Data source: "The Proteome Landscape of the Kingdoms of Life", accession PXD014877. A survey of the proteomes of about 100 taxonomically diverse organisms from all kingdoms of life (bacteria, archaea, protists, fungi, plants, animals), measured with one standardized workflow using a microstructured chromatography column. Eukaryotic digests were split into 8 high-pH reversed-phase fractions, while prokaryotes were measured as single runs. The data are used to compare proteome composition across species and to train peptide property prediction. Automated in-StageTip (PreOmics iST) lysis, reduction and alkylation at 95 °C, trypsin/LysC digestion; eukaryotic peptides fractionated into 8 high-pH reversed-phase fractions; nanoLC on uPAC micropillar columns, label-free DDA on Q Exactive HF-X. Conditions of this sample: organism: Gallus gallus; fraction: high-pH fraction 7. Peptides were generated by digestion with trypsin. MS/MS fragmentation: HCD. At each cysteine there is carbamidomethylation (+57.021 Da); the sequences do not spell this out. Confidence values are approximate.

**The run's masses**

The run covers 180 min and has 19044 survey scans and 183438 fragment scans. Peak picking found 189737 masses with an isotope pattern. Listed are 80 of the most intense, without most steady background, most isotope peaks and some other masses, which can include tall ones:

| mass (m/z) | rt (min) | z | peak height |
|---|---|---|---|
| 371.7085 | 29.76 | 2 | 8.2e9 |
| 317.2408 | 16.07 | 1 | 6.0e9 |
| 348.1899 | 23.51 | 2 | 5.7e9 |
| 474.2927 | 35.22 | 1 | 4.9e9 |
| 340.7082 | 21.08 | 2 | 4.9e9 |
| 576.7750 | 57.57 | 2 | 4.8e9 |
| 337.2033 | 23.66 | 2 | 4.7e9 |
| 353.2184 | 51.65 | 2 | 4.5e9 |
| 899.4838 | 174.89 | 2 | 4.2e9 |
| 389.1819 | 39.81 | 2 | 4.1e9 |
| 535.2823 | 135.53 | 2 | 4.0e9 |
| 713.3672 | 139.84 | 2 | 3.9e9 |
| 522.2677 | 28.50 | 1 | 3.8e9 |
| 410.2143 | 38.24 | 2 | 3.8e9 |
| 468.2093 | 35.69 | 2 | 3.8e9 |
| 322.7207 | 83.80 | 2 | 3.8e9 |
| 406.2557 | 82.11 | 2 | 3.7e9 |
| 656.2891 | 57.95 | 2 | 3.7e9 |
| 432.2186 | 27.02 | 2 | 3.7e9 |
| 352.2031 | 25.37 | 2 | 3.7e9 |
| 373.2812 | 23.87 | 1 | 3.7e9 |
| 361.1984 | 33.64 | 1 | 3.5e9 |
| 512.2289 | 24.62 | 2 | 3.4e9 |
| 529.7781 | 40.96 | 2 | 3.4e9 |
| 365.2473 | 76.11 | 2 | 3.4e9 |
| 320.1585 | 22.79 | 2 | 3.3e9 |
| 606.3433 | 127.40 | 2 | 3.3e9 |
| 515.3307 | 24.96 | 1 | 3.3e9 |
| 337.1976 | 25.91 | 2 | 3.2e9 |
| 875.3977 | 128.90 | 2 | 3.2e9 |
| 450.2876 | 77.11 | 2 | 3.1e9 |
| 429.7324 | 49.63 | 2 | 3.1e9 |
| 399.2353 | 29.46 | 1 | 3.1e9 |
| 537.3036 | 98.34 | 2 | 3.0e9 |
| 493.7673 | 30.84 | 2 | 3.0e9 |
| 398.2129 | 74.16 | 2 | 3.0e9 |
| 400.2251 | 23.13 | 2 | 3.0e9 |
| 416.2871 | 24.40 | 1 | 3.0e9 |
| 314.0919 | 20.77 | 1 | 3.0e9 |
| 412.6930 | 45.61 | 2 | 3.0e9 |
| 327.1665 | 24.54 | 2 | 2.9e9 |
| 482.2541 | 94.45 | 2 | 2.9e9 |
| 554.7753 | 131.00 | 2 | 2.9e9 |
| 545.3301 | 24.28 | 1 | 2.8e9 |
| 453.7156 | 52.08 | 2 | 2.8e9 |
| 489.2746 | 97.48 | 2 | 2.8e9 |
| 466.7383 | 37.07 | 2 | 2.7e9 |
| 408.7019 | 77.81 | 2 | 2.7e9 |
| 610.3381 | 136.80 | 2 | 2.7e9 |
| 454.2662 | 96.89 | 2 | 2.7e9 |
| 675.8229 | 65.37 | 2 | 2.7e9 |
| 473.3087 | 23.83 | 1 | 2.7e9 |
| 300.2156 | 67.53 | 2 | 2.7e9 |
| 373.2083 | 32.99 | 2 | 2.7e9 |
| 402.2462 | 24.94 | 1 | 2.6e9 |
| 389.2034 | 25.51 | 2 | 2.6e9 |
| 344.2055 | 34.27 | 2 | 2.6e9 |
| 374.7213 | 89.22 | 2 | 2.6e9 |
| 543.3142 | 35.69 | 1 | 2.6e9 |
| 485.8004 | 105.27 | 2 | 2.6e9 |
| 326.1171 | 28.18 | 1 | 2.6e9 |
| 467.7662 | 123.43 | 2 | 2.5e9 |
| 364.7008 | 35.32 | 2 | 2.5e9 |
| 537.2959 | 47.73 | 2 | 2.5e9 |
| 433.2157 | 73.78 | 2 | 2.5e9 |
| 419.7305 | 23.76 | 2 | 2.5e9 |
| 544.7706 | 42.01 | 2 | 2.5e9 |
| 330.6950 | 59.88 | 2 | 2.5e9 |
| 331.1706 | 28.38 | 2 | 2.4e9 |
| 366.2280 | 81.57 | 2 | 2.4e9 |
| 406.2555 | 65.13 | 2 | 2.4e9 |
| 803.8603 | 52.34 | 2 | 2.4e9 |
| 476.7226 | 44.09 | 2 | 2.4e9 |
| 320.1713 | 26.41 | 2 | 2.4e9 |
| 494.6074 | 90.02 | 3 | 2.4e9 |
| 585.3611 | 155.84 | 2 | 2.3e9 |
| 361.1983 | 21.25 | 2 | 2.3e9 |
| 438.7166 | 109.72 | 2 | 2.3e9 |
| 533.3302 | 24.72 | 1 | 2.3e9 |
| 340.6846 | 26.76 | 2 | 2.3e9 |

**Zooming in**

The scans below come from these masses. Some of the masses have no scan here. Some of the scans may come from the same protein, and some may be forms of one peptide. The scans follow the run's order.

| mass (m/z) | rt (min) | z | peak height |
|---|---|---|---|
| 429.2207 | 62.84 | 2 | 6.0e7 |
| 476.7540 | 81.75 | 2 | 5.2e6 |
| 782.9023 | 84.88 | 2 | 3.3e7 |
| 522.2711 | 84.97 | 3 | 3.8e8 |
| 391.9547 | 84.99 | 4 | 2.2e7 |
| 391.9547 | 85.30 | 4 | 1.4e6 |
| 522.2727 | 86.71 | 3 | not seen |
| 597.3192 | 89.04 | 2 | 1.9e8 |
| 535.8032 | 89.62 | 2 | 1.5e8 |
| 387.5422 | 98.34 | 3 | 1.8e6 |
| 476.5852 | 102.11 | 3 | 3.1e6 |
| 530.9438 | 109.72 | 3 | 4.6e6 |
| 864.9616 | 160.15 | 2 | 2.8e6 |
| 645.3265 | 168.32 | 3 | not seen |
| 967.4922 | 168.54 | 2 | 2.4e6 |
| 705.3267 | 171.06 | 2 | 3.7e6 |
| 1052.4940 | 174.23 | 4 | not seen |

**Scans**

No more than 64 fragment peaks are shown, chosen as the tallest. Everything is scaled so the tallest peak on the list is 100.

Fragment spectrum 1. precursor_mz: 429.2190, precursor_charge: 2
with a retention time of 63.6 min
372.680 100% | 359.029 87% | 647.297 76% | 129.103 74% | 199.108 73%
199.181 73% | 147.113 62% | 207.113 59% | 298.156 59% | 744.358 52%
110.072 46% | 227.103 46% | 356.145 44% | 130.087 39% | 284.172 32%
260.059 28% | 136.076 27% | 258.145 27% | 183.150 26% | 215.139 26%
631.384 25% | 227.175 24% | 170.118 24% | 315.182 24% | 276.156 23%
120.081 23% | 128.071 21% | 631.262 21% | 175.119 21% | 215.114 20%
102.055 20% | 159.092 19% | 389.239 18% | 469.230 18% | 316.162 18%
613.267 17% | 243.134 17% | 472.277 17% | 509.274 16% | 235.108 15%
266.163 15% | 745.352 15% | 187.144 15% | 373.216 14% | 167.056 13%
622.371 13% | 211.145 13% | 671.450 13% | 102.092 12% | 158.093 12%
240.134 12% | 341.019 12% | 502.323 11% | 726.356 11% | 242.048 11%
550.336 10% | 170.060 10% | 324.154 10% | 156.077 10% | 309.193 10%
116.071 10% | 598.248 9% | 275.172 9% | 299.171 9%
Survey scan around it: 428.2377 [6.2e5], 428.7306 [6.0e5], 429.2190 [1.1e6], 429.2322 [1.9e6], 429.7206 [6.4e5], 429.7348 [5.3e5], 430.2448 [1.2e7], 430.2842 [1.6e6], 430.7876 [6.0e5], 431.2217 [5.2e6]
Sequence: IPPCGWK, 30%
Peak identities: 129.103 is y1-H2O; 130.087 is y1-NH3; 147.113 is y1; 159.092 is imm(W); 183.150 is a2; 211.145 is b2; 315.182 is y2-H2O; 316.162 is y2-NH3; 324.154 is y5^2+; 372.680 is y6^2+; 598.248 is internal-PPCGW; 647.297 is y5; 744.358 is y6

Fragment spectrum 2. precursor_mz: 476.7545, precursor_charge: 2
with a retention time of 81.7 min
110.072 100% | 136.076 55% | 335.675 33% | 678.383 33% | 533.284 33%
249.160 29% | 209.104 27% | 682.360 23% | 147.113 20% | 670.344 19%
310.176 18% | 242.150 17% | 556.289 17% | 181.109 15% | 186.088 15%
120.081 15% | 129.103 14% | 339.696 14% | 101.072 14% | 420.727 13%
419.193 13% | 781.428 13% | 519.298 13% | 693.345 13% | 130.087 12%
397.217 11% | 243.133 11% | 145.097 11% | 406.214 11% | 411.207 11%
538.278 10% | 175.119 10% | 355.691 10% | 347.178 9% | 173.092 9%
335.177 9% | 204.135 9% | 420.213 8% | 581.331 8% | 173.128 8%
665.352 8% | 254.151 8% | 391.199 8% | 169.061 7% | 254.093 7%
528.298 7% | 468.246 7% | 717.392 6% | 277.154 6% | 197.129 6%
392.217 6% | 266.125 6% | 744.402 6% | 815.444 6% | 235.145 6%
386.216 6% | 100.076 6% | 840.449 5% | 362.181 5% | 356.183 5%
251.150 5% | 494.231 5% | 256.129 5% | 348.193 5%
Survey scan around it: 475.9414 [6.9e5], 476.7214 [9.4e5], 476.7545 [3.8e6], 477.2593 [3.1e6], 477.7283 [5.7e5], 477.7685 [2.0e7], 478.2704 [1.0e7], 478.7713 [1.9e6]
Sequence: HAFSLHQL, 98%
Peak identities: 101.072 is imm(Q); 110.072 is imm(H); 120.081 is imm(F); 181.109 is a2; 209.104 is b2; 242.150 is y2-H2O; 243.133 is y2-NH3; 347.178 is b6^2+; 348.193 is internal-FSL; 397.217 is y3; 411.207 is b7^2+; 468.246 is precursor-NH3^2+; 528.298 is a5; 538.278 is b5-H2O; 556.289 is b5; 665.352 is a6; 693.345 is b6; 744.402 is y6; 815.444 is y7

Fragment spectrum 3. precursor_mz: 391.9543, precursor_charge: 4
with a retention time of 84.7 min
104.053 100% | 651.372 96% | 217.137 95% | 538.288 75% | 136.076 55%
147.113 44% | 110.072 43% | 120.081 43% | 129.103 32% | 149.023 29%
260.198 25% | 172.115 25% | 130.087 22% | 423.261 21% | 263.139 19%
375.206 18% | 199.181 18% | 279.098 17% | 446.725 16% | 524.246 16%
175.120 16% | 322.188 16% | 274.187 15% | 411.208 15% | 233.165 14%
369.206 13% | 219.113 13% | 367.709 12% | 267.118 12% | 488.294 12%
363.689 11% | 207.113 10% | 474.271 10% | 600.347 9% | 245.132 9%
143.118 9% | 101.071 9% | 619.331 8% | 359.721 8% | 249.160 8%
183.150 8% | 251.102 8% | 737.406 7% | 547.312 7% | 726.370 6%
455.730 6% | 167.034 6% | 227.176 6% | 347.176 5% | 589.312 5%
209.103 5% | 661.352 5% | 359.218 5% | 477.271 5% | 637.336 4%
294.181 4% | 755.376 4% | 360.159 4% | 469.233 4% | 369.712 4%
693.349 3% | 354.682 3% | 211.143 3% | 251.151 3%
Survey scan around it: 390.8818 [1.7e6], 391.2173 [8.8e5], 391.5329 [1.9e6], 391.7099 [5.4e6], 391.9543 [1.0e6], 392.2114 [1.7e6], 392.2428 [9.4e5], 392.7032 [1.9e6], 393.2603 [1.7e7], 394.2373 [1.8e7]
Relative to scan 2, the neutral mass is about 612.29 Da heavier. Recurring here: that scan's b2, b6, b6^2+ and b7^2+.
Sequence: HAFSLHQLQNDVR, 90%
Peak identities: 101.071 is imm(Q); 110.072 is imm(H); 120.081 is imm(F); 175.120 is y1; 209.103 is b2; 274.187 is y2; 347.176 is b6^2+; 411.208 is b7^2+; 693.349 is b6

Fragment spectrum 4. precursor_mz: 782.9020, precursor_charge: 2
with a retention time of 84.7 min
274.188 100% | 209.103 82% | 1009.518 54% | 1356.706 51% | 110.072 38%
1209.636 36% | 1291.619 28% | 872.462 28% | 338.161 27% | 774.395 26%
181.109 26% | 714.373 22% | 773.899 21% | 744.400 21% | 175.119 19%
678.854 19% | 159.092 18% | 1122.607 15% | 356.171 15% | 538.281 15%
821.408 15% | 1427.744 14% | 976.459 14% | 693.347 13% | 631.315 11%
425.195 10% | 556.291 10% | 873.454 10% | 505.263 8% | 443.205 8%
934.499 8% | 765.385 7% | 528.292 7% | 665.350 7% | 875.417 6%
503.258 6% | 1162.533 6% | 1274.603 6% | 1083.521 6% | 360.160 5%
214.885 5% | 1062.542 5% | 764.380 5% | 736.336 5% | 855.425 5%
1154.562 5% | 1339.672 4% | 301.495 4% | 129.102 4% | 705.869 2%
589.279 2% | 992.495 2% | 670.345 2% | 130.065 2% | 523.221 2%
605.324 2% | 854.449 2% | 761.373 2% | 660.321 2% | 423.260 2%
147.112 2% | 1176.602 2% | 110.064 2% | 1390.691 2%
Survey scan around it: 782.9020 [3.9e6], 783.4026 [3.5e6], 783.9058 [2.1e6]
Same neutral mass as scan 3, at another charge and at about the same time. The peaks in common include that scan's b2, b6, y1 and y2.
Sequence: HAFSLHQLQNDVR, 99%
Peak identities: 110.072 is imm(H); 175.119 is y1; 181.109 is a2; 209.103 is b2; 274.188 is y2; 338.161 is b3-H2O; 356.171 is b3; 425.195 is b4-H2O; 443.205 is b4; 503.258 is y4; 505.263 is y8^2+; 528.292 is a5; 538.281 is b5-H2O; 556.291 is b5; 605.324 is y10^2+; 631.315 is y5; 665.350 is a6; 670.345 is y11-NH3^2+; 678.854 is y11^2+; 693.347 is b6; 705.869 is y12-NH3^2+; 714.373 is y12^2+; 744.400 is y6; 773.899 is precursor-H2O^2+; 774.395 is precursor-NH3^2+; 821.408 is b7; 854.449 is y7-H2O; 855.425 is y7-NH3; 872.462 is y7; 934.499 is b8; 992.495 is y8-NH3; 1009.518 is y8; 1062.542 is b9; 1122.607 is y9; 1176.602 is b10; 1209.636 is y10; 1274.603 is b11-NH3; 1291.619 is b11; 1339.672 is y11-NH3; 1356.706 is y11; 1390.691 is b12; 1427.744 is y12

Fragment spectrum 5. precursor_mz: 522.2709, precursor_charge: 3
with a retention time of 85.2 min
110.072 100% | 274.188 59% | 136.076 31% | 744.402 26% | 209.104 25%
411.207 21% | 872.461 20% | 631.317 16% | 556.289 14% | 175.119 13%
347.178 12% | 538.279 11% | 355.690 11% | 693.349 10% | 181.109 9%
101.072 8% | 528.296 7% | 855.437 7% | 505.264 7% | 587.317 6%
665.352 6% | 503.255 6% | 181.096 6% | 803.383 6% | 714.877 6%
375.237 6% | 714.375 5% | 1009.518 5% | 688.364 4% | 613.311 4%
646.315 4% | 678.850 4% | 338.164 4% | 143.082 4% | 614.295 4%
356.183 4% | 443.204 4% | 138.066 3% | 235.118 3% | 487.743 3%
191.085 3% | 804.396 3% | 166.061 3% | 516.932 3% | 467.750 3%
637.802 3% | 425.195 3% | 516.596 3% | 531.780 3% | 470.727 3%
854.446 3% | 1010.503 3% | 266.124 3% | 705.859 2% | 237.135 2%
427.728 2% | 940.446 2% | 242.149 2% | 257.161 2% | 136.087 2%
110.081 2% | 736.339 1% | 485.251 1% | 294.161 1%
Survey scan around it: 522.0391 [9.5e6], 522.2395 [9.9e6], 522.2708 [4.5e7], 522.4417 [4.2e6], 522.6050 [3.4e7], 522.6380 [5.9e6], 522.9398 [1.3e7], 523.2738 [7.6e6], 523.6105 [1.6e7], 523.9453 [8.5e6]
Same neutral mass as scan 4, in a different charge state and at about the same time. Shared peaks include that scan's y4, y5, y6, y7, y8, y8^2+, y11^2+ and y12^2+.
Sequence: HAFSLHQLQNDVR, 99%
Peak identities: 101.072 is imm(Q); 110.072 is imm(H); 175.119 is y1; 181.109 is a2; 209.104 is b2; 242.149 is internal-QL; 257.161 is y2-NH3; 266.124 is internal-HQ; 274.188 is y2; 338.164 is b3-H2O; 347.178 is b6^2+; 411.207 is b7^2+; 425.195 is b4-H2O; 427.728 is y7-H2O^2+; 443.204 is b4; 467.750 is b8^2+; 485.251 is y4-H2O; 503.255 is y4; 505.264 is y8^2+; 516.596 is precursor-NH3^3+; 516.932 is precursor-NH3^3+ 13C; 528.296 is a5; 531.780 is b9^2+; 538.279 is b5-H2O; 556.289 is b5; 613.311 is y5-H2O; 614.295 is y5-NH3; 631.317 is y5; 637.802 is b11-NH3^2+; 646.315 is b11^2+; 665.352 is a6; 678.850 is y11^2+; 693.349 is b6; 705.859 is y12-NH3^2+; 714.375 is y12^2+; 714.877 is y12^2+ 13C; 744.402 is y6; 854.446 is y7-H2O; 855.437 is y7-NH3; 872.461 is y7; 1009.518 is y8

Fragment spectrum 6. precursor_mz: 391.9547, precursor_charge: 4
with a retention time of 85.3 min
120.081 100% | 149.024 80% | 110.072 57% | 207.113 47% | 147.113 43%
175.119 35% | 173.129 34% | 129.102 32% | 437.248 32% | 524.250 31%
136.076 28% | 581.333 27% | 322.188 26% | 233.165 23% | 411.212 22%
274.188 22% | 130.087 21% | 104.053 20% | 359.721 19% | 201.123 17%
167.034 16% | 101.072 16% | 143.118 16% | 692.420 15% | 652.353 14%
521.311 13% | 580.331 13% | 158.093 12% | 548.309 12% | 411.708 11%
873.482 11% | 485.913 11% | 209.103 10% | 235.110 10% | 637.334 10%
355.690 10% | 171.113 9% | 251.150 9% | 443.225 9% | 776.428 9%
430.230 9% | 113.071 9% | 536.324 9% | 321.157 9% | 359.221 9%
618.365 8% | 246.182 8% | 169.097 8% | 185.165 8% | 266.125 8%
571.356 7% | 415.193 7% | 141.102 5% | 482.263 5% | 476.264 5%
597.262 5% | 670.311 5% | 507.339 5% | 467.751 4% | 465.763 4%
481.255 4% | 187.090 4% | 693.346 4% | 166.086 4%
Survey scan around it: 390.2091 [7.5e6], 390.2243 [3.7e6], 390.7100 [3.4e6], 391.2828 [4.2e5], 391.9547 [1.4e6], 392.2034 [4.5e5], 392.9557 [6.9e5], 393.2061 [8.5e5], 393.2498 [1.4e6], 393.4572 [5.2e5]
Same neutral mass as scan 4, in a different charge state. Recurring here: scan 4's b2, b6, y1 and y2.
Sequence: HAFSLHQLQNDVR, 98%
Peak identities: 101.072 is imm(Q); 110.072 is imm(H); 120.081 is imm(F); 158.093 is y1-NH3; 175.119 is y1; 209.103 is b2; 274.188 is y2; 411.212 is b7^2+; 467.751 is b8^2+; 693.346 is b6

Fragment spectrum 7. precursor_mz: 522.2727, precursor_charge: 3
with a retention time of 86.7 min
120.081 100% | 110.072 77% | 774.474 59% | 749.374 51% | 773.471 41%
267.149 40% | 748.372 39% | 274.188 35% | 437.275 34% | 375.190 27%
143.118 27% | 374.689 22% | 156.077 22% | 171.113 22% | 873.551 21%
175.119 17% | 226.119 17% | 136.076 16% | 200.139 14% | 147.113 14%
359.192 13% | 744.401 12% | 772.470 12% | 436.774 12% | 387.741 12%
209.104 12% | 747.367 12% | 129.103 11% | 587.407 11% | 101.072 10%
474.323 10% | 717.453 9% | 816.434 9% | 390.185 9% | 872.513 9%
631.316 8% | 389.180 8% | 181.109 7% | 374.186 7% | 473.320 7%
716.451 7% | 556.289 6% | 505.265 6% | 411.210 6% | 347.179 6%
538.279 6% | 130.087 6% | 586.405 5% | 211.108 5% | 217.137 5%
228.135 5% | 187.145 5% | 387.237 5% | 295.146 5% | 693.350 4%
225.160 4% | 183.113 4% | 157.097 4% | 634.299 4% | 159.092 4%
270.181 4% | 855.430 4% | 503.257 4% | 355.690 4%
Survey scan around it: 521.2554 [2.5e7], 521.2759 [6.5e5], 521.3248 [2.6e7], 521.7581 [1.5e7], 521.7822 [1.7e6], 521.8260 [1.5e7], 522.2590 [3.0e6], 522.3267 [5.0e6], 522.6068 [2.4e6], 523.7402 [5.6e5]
Same precursor as scan 5, but 2 min later. Recurring here: that scan's b6^2+, b7^2+, y1, y2, y4, y5, y6 and y8^2+.
Sequence: HAFSLHQLQNDVR, 99%
Peak identities: 101.072 is imm(Q); 110.072 is imm(H); 120.081 is imm(F); 175.119 is y1; 181.109 is a2; 209.104 is b2; 274.188 is y2; 347.179 is b6^2+; 411.210 is b7^2+; 503.257 is y4; 505.265 is y8^2+; 538.279 is b5-H2O; 556.289 is b5; 631.316 is y5; 693.350 is b6; 744.401 is y6; 855.430 is y7-NH3

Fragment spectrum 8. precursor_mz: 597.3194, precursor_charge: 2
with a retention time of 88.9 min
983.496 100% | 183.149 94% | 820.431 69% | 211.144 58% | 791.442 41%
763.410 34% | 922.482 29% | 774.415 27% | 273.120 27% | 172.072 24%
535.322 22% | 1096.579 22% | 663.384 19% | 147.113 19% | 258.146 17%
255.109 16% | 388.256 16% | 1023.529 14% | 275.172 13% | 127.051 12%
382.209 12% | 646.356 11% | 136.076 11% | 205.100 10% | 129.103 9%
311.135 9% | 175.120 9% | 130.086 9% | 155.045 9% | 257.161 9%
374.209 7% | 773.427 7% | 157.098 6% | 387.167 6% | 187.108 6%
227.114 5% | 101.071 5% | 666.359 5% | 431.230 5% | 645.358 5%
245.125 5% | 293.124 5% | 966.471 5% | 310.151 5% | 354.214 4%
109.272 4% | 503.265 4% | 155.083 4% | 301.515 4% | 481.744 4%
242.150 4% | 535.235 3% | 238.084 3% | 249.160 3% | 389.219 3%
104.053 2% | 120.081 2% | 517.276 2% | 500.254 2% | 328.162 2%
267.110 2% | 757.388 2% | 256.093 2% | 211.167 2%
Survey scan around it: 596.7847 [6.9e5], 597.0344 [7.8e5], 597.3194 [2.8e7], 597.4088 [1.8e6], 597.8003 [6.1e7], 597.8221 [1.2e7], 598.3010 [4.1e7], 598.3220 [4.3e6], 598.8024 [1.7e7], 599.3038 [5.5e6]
Sequence: PLYGPGYTGIR, 99%
Peak identities: 136.076 is imm(Y); 155.083 is internal-GP; 175.120 is y1; 183.149 is a2; 211.144 is b2; 374.209 is b3; 382.209 is y7^2+; 431.230 is b4; 666.359 is y6; 763.410 is y7; 820.431 is y8; 966.471 is y9-NH3; 983.496 is y9; 1096.579 is y10

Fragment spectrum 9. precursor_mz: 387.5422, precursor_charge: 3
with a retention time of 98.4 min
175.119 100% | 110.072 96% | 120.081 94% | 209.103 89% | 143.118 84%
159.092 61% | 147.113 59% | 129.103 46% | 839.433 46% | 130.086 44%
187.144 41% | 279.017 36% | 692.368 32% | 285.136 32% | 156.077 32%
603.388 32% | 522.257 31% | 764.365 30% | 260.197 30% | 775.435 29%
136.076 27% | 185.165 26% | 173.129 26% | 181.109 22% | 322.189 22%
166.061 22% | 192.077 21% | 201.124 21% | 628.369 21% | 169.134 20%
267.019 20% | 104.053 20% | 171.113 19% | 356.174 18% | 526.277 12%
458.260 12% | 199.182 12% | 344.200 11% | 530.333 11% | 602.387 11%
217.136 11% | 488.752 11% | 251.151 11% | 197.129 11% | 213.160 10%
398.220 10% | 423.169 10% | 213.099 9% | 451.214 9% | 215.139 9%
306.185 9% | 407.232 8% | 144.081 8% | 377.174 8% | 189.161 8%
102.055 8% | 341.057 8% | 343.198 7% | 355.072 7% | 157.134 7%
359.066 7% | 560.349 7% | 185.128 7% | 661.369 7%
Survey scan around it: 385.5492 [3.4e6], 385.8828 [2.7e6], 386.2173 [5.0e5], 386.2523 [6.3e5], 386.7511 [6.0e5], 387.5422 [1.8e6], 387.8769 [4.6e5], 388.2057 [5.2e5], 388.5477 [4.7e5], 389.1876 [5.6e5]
Sequence: LAHFGIDM[Oxidation]LK, 99%
Peak identities: 104.053 is imm(M); 110.072 is imm(H); 120.081 is imm(F); 129.103 is y1-H2O; 130.086 is y1-NH3; 147.113 is y1; 157.134 is a2; 185.128 is b2; 260.197 is y2; 322.189 is b3; 356.174 is internal-AHF; 407.232 is y3; 451.214 is b8^2+; 458.260 is y4-CH4SO; 488.752 is y8^2+; 522.257 is y4; 526.277 is b5; 628.369 is y6-CH4SO; 692.368 is y6; 775.435 is y7-CH4SO; 839.433 is y7

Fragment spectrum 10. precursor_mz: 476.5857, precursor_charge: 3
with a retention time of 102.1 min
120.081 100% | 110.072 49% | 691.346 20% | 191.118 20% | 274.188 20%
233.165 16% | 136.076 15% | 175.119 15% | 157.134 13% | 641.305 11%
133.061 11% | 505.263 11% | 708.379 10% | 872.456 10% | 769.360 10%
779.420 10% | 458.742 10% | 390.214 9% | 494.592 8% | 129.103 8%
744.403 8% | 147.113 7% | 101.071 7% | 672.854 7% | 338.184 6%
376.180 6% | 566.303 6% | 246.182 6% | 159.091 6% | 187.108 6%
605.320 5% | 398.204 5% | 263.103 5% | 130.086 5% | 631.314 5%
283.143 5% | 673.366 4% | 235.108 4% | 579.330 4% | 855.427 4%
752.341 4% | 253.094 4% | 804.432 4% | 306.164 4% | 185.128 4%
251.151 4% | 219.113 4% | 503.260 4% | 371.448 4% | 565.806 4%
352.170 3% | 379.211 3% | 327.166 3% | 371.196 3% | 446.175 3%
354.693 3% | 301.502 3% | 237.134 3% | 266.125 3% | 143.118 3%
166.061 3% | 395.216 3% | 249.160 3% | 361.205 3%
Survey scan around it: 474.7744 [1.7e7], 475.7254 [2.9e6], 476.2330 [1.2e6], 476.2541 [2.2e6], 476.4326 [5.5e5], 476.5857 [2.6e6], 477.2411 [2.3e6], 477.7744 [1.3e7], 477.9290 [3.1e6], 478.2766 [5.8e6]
Compared with scan 4, this peptide measures about 137.05 Da lighter. Shared peaks include that scan's y1, y2, y4, y5, y6, y7, y8^2+ and y10^2+. Moved by the same mass: that scan's b3 to 219.113 (b2 here).
Sequence: AFSLHQLQNDVR, 99%
Peak identities: 101.071 is imm(Q); 110.072 is imm(H); 120.081 is imm(F); 175.119 is y1; 191.118 is a2; 219.113 is b2; 235.108 is internal-FS; 251.151 is internal-LH; 266.125 is internal-HQ; 274.188 is y2; 338.184 is internal-SLH; 379.211 is internal-LHQ; 390.214 is b7-H2O^2+; 503.260 is y4; 505.263 is y8^2+; 605.320 is y10^2+; 631.314 is y5; 744.403 is y6; 779.420 is b7-H2O; 855.427 is y7-NH3; 872.456 is y7

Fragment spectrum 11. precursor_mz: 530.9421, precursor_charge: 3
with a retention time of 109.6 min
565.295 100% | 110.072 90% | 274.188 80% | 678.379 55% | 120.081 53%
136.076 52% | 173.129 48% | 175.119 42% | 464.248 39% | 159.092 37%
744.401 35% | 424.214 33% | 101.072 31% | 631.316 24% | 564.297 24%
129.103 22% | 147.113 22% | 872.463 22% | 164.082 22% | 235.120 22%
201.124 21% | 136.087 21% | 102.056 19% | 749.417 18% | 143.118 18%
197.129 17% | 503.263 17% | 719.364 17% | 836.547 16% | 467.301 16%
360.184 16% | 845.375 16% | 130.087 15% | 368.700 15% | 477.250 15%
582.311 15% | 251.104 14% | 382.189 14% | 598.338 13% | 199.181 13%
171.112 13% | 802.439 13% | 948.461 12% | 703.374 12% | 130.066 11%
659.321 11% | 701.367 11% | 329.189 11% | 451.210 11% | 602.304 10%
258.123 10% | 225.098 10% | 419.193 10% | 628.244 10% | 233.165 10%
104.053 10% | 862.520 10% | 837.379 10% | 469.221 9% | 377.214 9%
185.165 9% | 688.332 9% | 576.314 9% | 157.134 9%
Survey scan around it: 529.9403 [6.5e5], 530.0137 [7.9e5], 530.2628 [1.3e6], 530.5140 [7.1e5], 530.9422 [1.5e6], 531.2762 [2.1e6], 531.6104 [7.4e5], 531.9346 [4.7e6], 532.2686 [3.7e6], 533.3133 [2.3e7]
Against scan 7, this peptide measures about 26.01 Da heavier. Shared peaks include scan 7's y1, y2, y4, y5 and y6. Shifted by that mass, divided by the ion's charge: scan 7's b5 to 582.311, b6 to 719.364, b6^2+ to 360.184, b7^2+ to 424.214.
Sequence: [Delta:H(2)C(2)]-HAFSLHQLQNDVR, 85%
Peak identities: 101.072 is imm(Q); 110.072 is imm(H); 120.081 is imm(F); 136.087 is a1; 164.082 is b1; 173.129 is internal-SL-CO; 175.119 is y1; 201.124 is internal-SL; 235.120 is b2; 274.188 is y2; 360.184 is b6^2+; 382.189 is b3; 424.214 is b7^2+; 451.210 is b4-H2O; 469.221 is b4; 503.263 is y4; 564.297 is b5-H2O; 582.311 is b5; 631.316 is y5; 659.321 is b11^2+; 719.364 is b6; 744.401 is y6; 872.463 is y7

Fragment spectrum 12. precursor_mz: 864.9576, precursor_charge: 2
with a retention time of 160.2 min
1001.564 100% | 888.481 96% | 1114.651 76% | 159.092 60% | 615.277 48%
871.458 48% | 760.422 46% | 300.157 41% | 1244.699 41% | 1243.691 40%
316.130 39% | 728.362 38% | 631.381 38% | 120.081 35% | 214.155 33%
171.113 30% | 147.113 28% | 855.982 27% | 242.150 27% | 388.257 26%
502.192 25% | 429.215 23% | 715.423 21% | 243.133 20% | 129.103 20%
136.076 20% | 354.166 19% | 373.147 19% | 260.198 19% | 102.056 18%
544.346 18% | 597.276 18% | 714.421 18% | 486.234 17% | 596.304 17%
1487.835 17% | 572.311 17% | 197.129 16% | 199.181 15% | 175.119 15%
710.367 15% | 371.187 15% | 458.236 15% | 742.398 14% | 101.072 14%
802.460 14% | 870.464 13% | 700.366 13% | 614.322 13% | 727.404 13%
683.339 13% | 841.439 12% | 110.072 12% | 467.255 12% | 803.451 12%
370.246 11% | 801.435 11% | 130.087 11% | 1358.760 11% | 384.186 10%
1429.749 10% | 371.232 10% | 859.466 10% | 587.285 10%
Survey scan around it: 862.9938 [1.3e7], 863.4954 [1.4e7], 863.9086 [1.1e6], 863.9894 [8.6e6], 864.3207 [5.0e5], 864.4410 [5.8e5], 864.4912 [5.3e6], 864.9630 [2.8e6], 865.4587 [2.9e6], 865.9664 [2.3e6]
Sequence: IGEWELIQESGVQLK, 99%
Peak identities: 101.072 is imm(Q); 102.056 is imm(E); 129.103 is y1-H2O; 130.087 is y1-NH3; 147.113 is y1; 159.092 is imm(W); 171.113 is b2; 214.155 is internal-IQ-CO; 242.150 is internal-IQ; 243.133 is internal-EL; 260.198 is y2; 300.157 is b3; 316.130 is internal-EW; 370.246 is y3-H2O; 371.232 is y3-NH3; 388.257 is y3; 429.215 is internal-WEL; 486.234 is b4; 502.192 is internal-GEWE; 544.346 is y5; 587.285 is a5; 615.277 is b5; 631.381 is y6; 700.366 is a6; 728.362 is b6; 760.422 is y7; 841.439 is b7; 870.464 is y8-H2O; 871.458 is y8-NH3; 888.481 is y8; 1001.564 is y9; 1114.651 is y10; 1243.691 is y11; 1244.699 is y11 13C

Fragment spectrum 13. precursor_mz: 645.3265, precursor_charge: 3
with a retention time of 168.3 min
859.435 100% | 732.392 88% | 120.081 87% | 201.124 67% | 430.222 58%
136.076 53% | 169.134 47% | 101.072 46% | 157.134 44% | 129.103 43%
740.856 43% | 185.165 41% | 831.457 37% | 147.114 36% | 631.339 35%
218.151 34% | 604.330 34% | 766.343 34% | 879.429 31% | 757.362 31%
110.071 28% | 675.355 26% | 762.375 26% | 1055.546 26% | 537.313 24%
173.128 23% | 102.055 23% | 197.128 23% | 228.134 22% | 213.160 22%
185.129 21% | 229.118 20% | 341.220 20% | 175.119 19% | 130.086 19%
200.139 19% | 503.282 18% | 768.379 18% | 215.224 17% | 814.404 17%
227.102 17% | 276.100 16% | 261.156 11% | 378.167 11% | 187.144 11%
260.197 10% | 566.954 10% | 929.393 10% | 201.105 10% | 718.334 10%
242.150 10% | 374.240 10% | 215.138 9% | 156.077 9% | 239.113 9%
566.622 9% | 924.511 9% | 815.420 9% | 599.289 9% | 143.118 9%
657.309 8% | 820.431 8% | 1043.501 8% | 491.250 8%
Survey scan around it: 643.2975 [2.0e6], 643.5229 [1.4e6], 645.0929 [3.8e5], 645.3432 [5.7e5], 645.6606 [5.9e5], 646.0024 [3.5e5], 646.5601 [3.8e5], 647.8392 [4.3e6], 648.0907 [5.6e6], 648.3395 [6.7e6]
Sequence: VDYIM[Oxidation]QLPVPMDAALNK, 90%
Peak identities: 101.072 is imm(Q); 129.103 is y1-H2O; 130.086 is y1-NH3; 136.076 is imm(Y); 147.114 is y1; 261.156 is y2; 374.240 is y3; 378.167 is b3; 430.222 is y8^2+; 491.250 is b4; 599.289 is internal-PMDAAL; 631.339 is y6; 762.375 is y7; 766.343 is b6; 859.435 is y8; 879.429 is b7; 1055.546 is y10
Looks chimeric with: VLQQETDIDNIHQLVVGATENIK/4 at m/z 645.09, with 213.160 is b2; 260.197 is y2; 341.220 is b3; 503.282 is y4; 604.330 is y5; 732.392 is y7; 831.457 is y8

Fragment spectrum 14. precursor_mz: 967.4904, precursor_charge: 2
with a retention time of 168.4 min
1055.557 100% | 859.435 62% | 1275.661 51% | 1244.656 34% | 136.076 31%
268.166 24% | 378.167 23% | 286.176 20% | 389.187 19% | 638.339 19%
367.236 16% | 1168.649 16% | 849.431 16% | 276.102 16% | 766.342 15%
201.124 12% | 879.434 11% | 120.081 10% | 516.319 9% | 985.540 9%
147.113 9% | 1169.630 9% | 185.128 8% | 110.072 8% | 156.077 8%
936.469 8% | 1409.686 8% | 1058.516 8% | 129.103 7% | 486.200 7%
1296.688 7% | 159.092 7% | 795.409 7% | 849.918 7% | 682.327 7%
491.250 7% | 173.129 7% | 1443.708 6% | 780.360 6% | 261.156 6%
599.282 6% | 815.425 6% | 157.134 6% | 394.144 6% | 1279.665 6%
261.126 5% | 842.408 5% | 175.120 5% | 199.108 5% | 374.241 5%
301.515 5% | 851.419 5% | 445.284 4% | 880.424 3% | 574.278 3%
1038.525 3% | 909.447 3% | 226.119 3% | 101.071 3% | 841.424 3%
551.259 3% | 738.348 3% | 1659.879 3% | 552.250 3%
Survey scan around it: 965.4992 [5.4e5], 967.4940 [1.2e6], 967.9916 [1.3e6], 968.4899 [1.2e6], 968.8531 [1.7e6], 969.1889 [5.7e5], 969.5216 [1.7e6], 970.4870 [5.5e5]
Same neutral mass as scan 13, in a different charge state and at about the same time. Shared peaks include that scan's b4, b6, b7, y1, y2, y3, y8 and y10.
Sequence: VDYIM[Oxidation]QLPVPMDAALNK, 99%
Peak identities: 101.071 is imm(Q); 129.103 is y1-H2O; 136.076 is imm(Y); 147.113 is y1; 157.134 is internal-AL-CO; 185.128 is internal-AL; 261.126 is internal-IM[Oxidation]; 261.156 is y2; 276.102 is internal-M[Oxidation]Q; 374.241 is y3; 378.167 is b3; 389.187 is internal-IM[Oxidation]Q; 445.284 is y4; 486.200 is internal-PMDAA; 491.250 is b4; 516.319 is y5; 552.250 is internal-YIM[Oxidation]Q; 599.282 is internal-PMDAAL; 738.348 is a6; 766.342 is b6; 815.425 is b7-CH4SO; 841.424 is y8-H2O; 842.408 is y8-NH3; 859.435 is y8; 879.434 is b7; 909.447 is y16-NH3^2+; 1038.525 is y10-NH3; 1055.557 is y10; 1058.516 is b9-NH3; 1168.649 is y11; 1279.665 is y12-NH3; 1296.688 is y12

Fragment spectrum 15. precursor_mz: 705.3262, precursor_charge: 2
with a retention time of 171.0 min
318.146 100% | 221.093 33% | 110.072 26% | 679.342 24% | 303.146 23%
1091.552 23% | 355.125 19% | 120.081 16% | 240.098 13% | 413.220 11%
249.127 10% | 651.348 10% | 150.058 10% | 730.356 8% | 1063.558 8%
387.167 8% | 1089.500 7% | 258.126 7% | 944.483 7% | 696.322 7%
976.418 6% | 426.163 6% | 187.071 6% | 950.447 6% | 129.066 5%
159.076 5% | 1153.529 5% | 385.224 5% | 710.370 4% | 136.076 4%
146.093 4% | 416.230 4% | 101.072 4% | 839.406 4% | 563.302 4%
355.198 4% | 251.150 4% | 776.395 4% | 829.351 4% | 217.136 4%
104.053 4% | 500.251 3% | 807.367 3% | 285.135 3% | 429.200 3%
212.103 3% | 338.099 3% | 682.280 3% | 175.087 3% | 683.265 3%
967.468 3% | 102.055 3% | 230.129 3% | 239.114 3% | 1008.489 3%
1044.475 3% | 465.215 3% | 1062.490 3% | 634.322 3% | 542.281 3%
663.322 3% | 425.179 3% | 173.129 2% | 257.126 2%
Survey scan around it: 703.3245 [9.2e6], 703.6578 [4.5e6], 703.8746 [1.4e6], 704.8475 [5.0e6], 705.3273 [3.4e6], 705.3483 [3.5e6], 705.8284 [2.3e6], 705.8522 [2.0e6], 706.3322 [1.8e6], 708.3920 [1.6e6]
Sequence: QQDAQEFFLHF, 99%
Peak identities: 101.072 is a1; 102.055 is imm(E); 110.072 is imm(H); 120.081 is imm(F); 239.114 is b2-H2O; 240.098 is b2-NH3; 257.126 is b2; 285.135 is y2-H2O; 303.146 is y2; 355.125 is b3-NH3; 416.230 is y3; 425.179 is b4-H2O; 426.163 is b4-NH3; 563.302 is y4; 682.280 is b6-H2O; 683.265 is b6-NH3; 696.322 is precursor-H2O^2+; 710.370 is y5; 829.351 is b7-H2O; 839.406 is y6; 950.447 is y7-NH3; 967.468 is y7; 976.418 is b8-H2O; 1089.500 is b9-H2O; 1153.529 is y9

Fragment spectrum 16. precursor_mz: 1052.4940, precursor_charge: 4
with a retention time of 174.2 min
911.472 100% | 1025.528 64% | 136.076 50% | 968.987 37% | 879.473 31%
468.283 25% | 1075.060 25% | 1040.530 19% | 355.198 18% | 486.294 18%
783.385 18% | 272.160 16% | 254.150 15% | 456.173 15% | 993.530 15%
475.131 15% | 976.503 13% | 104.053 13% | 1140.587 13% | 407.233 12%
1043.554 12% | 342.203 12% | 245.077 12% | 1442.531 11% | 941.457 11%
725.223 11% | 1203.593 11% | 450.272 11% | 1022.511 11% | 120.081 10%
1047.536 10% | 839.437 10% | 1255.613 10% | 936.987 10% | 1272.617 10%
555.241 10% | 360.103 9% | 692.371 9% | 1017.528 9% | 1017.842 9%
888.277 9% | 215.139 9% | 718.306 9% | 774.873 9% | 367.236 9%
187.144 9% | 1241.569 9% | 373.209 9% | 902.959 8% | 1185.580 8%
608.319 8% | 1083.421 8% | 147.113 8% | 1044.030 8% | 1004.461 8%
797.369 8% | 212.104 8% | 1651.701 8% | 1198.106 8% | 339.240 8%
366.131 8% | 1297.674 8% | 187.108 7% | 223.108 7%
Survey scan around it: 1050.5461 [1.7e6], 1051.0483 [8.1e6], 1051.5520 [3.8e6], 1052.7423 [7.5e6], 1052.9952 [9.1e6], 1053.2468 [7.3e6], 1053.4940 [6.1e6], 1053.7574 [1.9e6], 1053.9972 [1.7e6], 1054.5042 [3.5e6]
Sequence: none found

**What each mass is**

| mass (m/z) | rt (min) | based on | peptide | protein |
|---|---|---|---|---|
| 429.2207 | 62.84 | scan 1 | IPPCGWK (only a guess) | USP5, if the peptide is right |
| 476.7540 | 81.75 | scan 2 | HAFSLHQL | USP5 |
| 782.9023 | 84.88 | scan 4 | HAFSLHQLQNDVR | USP5 |
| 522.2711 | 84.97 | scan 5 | HAFSLHQLQNDVR | USP5 |
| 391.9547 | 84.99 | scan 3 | HAFSLHQLQNDVR | USP5 |
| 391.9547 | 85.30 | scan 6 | HAFSLHQLQNDVR | USP5 |
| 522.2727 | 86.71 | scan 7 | HAFSLHQLQNDVR | USP5 |
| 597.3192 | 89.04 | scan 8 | PLYGPGYTGIR | USP5 |
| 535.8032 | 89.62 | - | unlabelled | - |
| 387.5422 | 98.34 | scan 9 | LAHFGIDM[Oxidation]LK | USP5 |
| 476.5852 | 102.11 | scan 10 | AFSLHQLQNDVR | USP5 |
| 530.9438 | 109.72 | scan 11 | [Delta:H(2)C(2)]-HAFSLHQLQNDVR | USP5 |
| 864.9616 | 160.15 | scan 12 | IGEWELIQESGVQLK | USP5 |
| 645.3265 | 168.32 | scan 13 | VDYIM[Oxidation]QLPVPMDAALNK | USP5 |
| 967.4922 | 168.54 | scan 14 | VDYIM[Oxidation]QLPVPMDAALNK | USP5 |
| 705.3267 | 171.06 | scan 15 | QQDAQEFFLHF | USP5 |
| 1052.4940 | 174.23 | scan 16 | unlabelled | - |

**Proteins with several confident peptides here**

- Scans 2, 3, 4, 5, 6, 7, 8, 9, 10, 11, 12, 13, 14 and 15: 8 peptides of Ubiquitin carboxyl-terminal hydrolase (USP5, A0A8V0ZUX9). These scans cover residues 178-190, 275-284, 303-328, 430-440 and 480-496 of its 855 residues. Scan 1 may belong here too.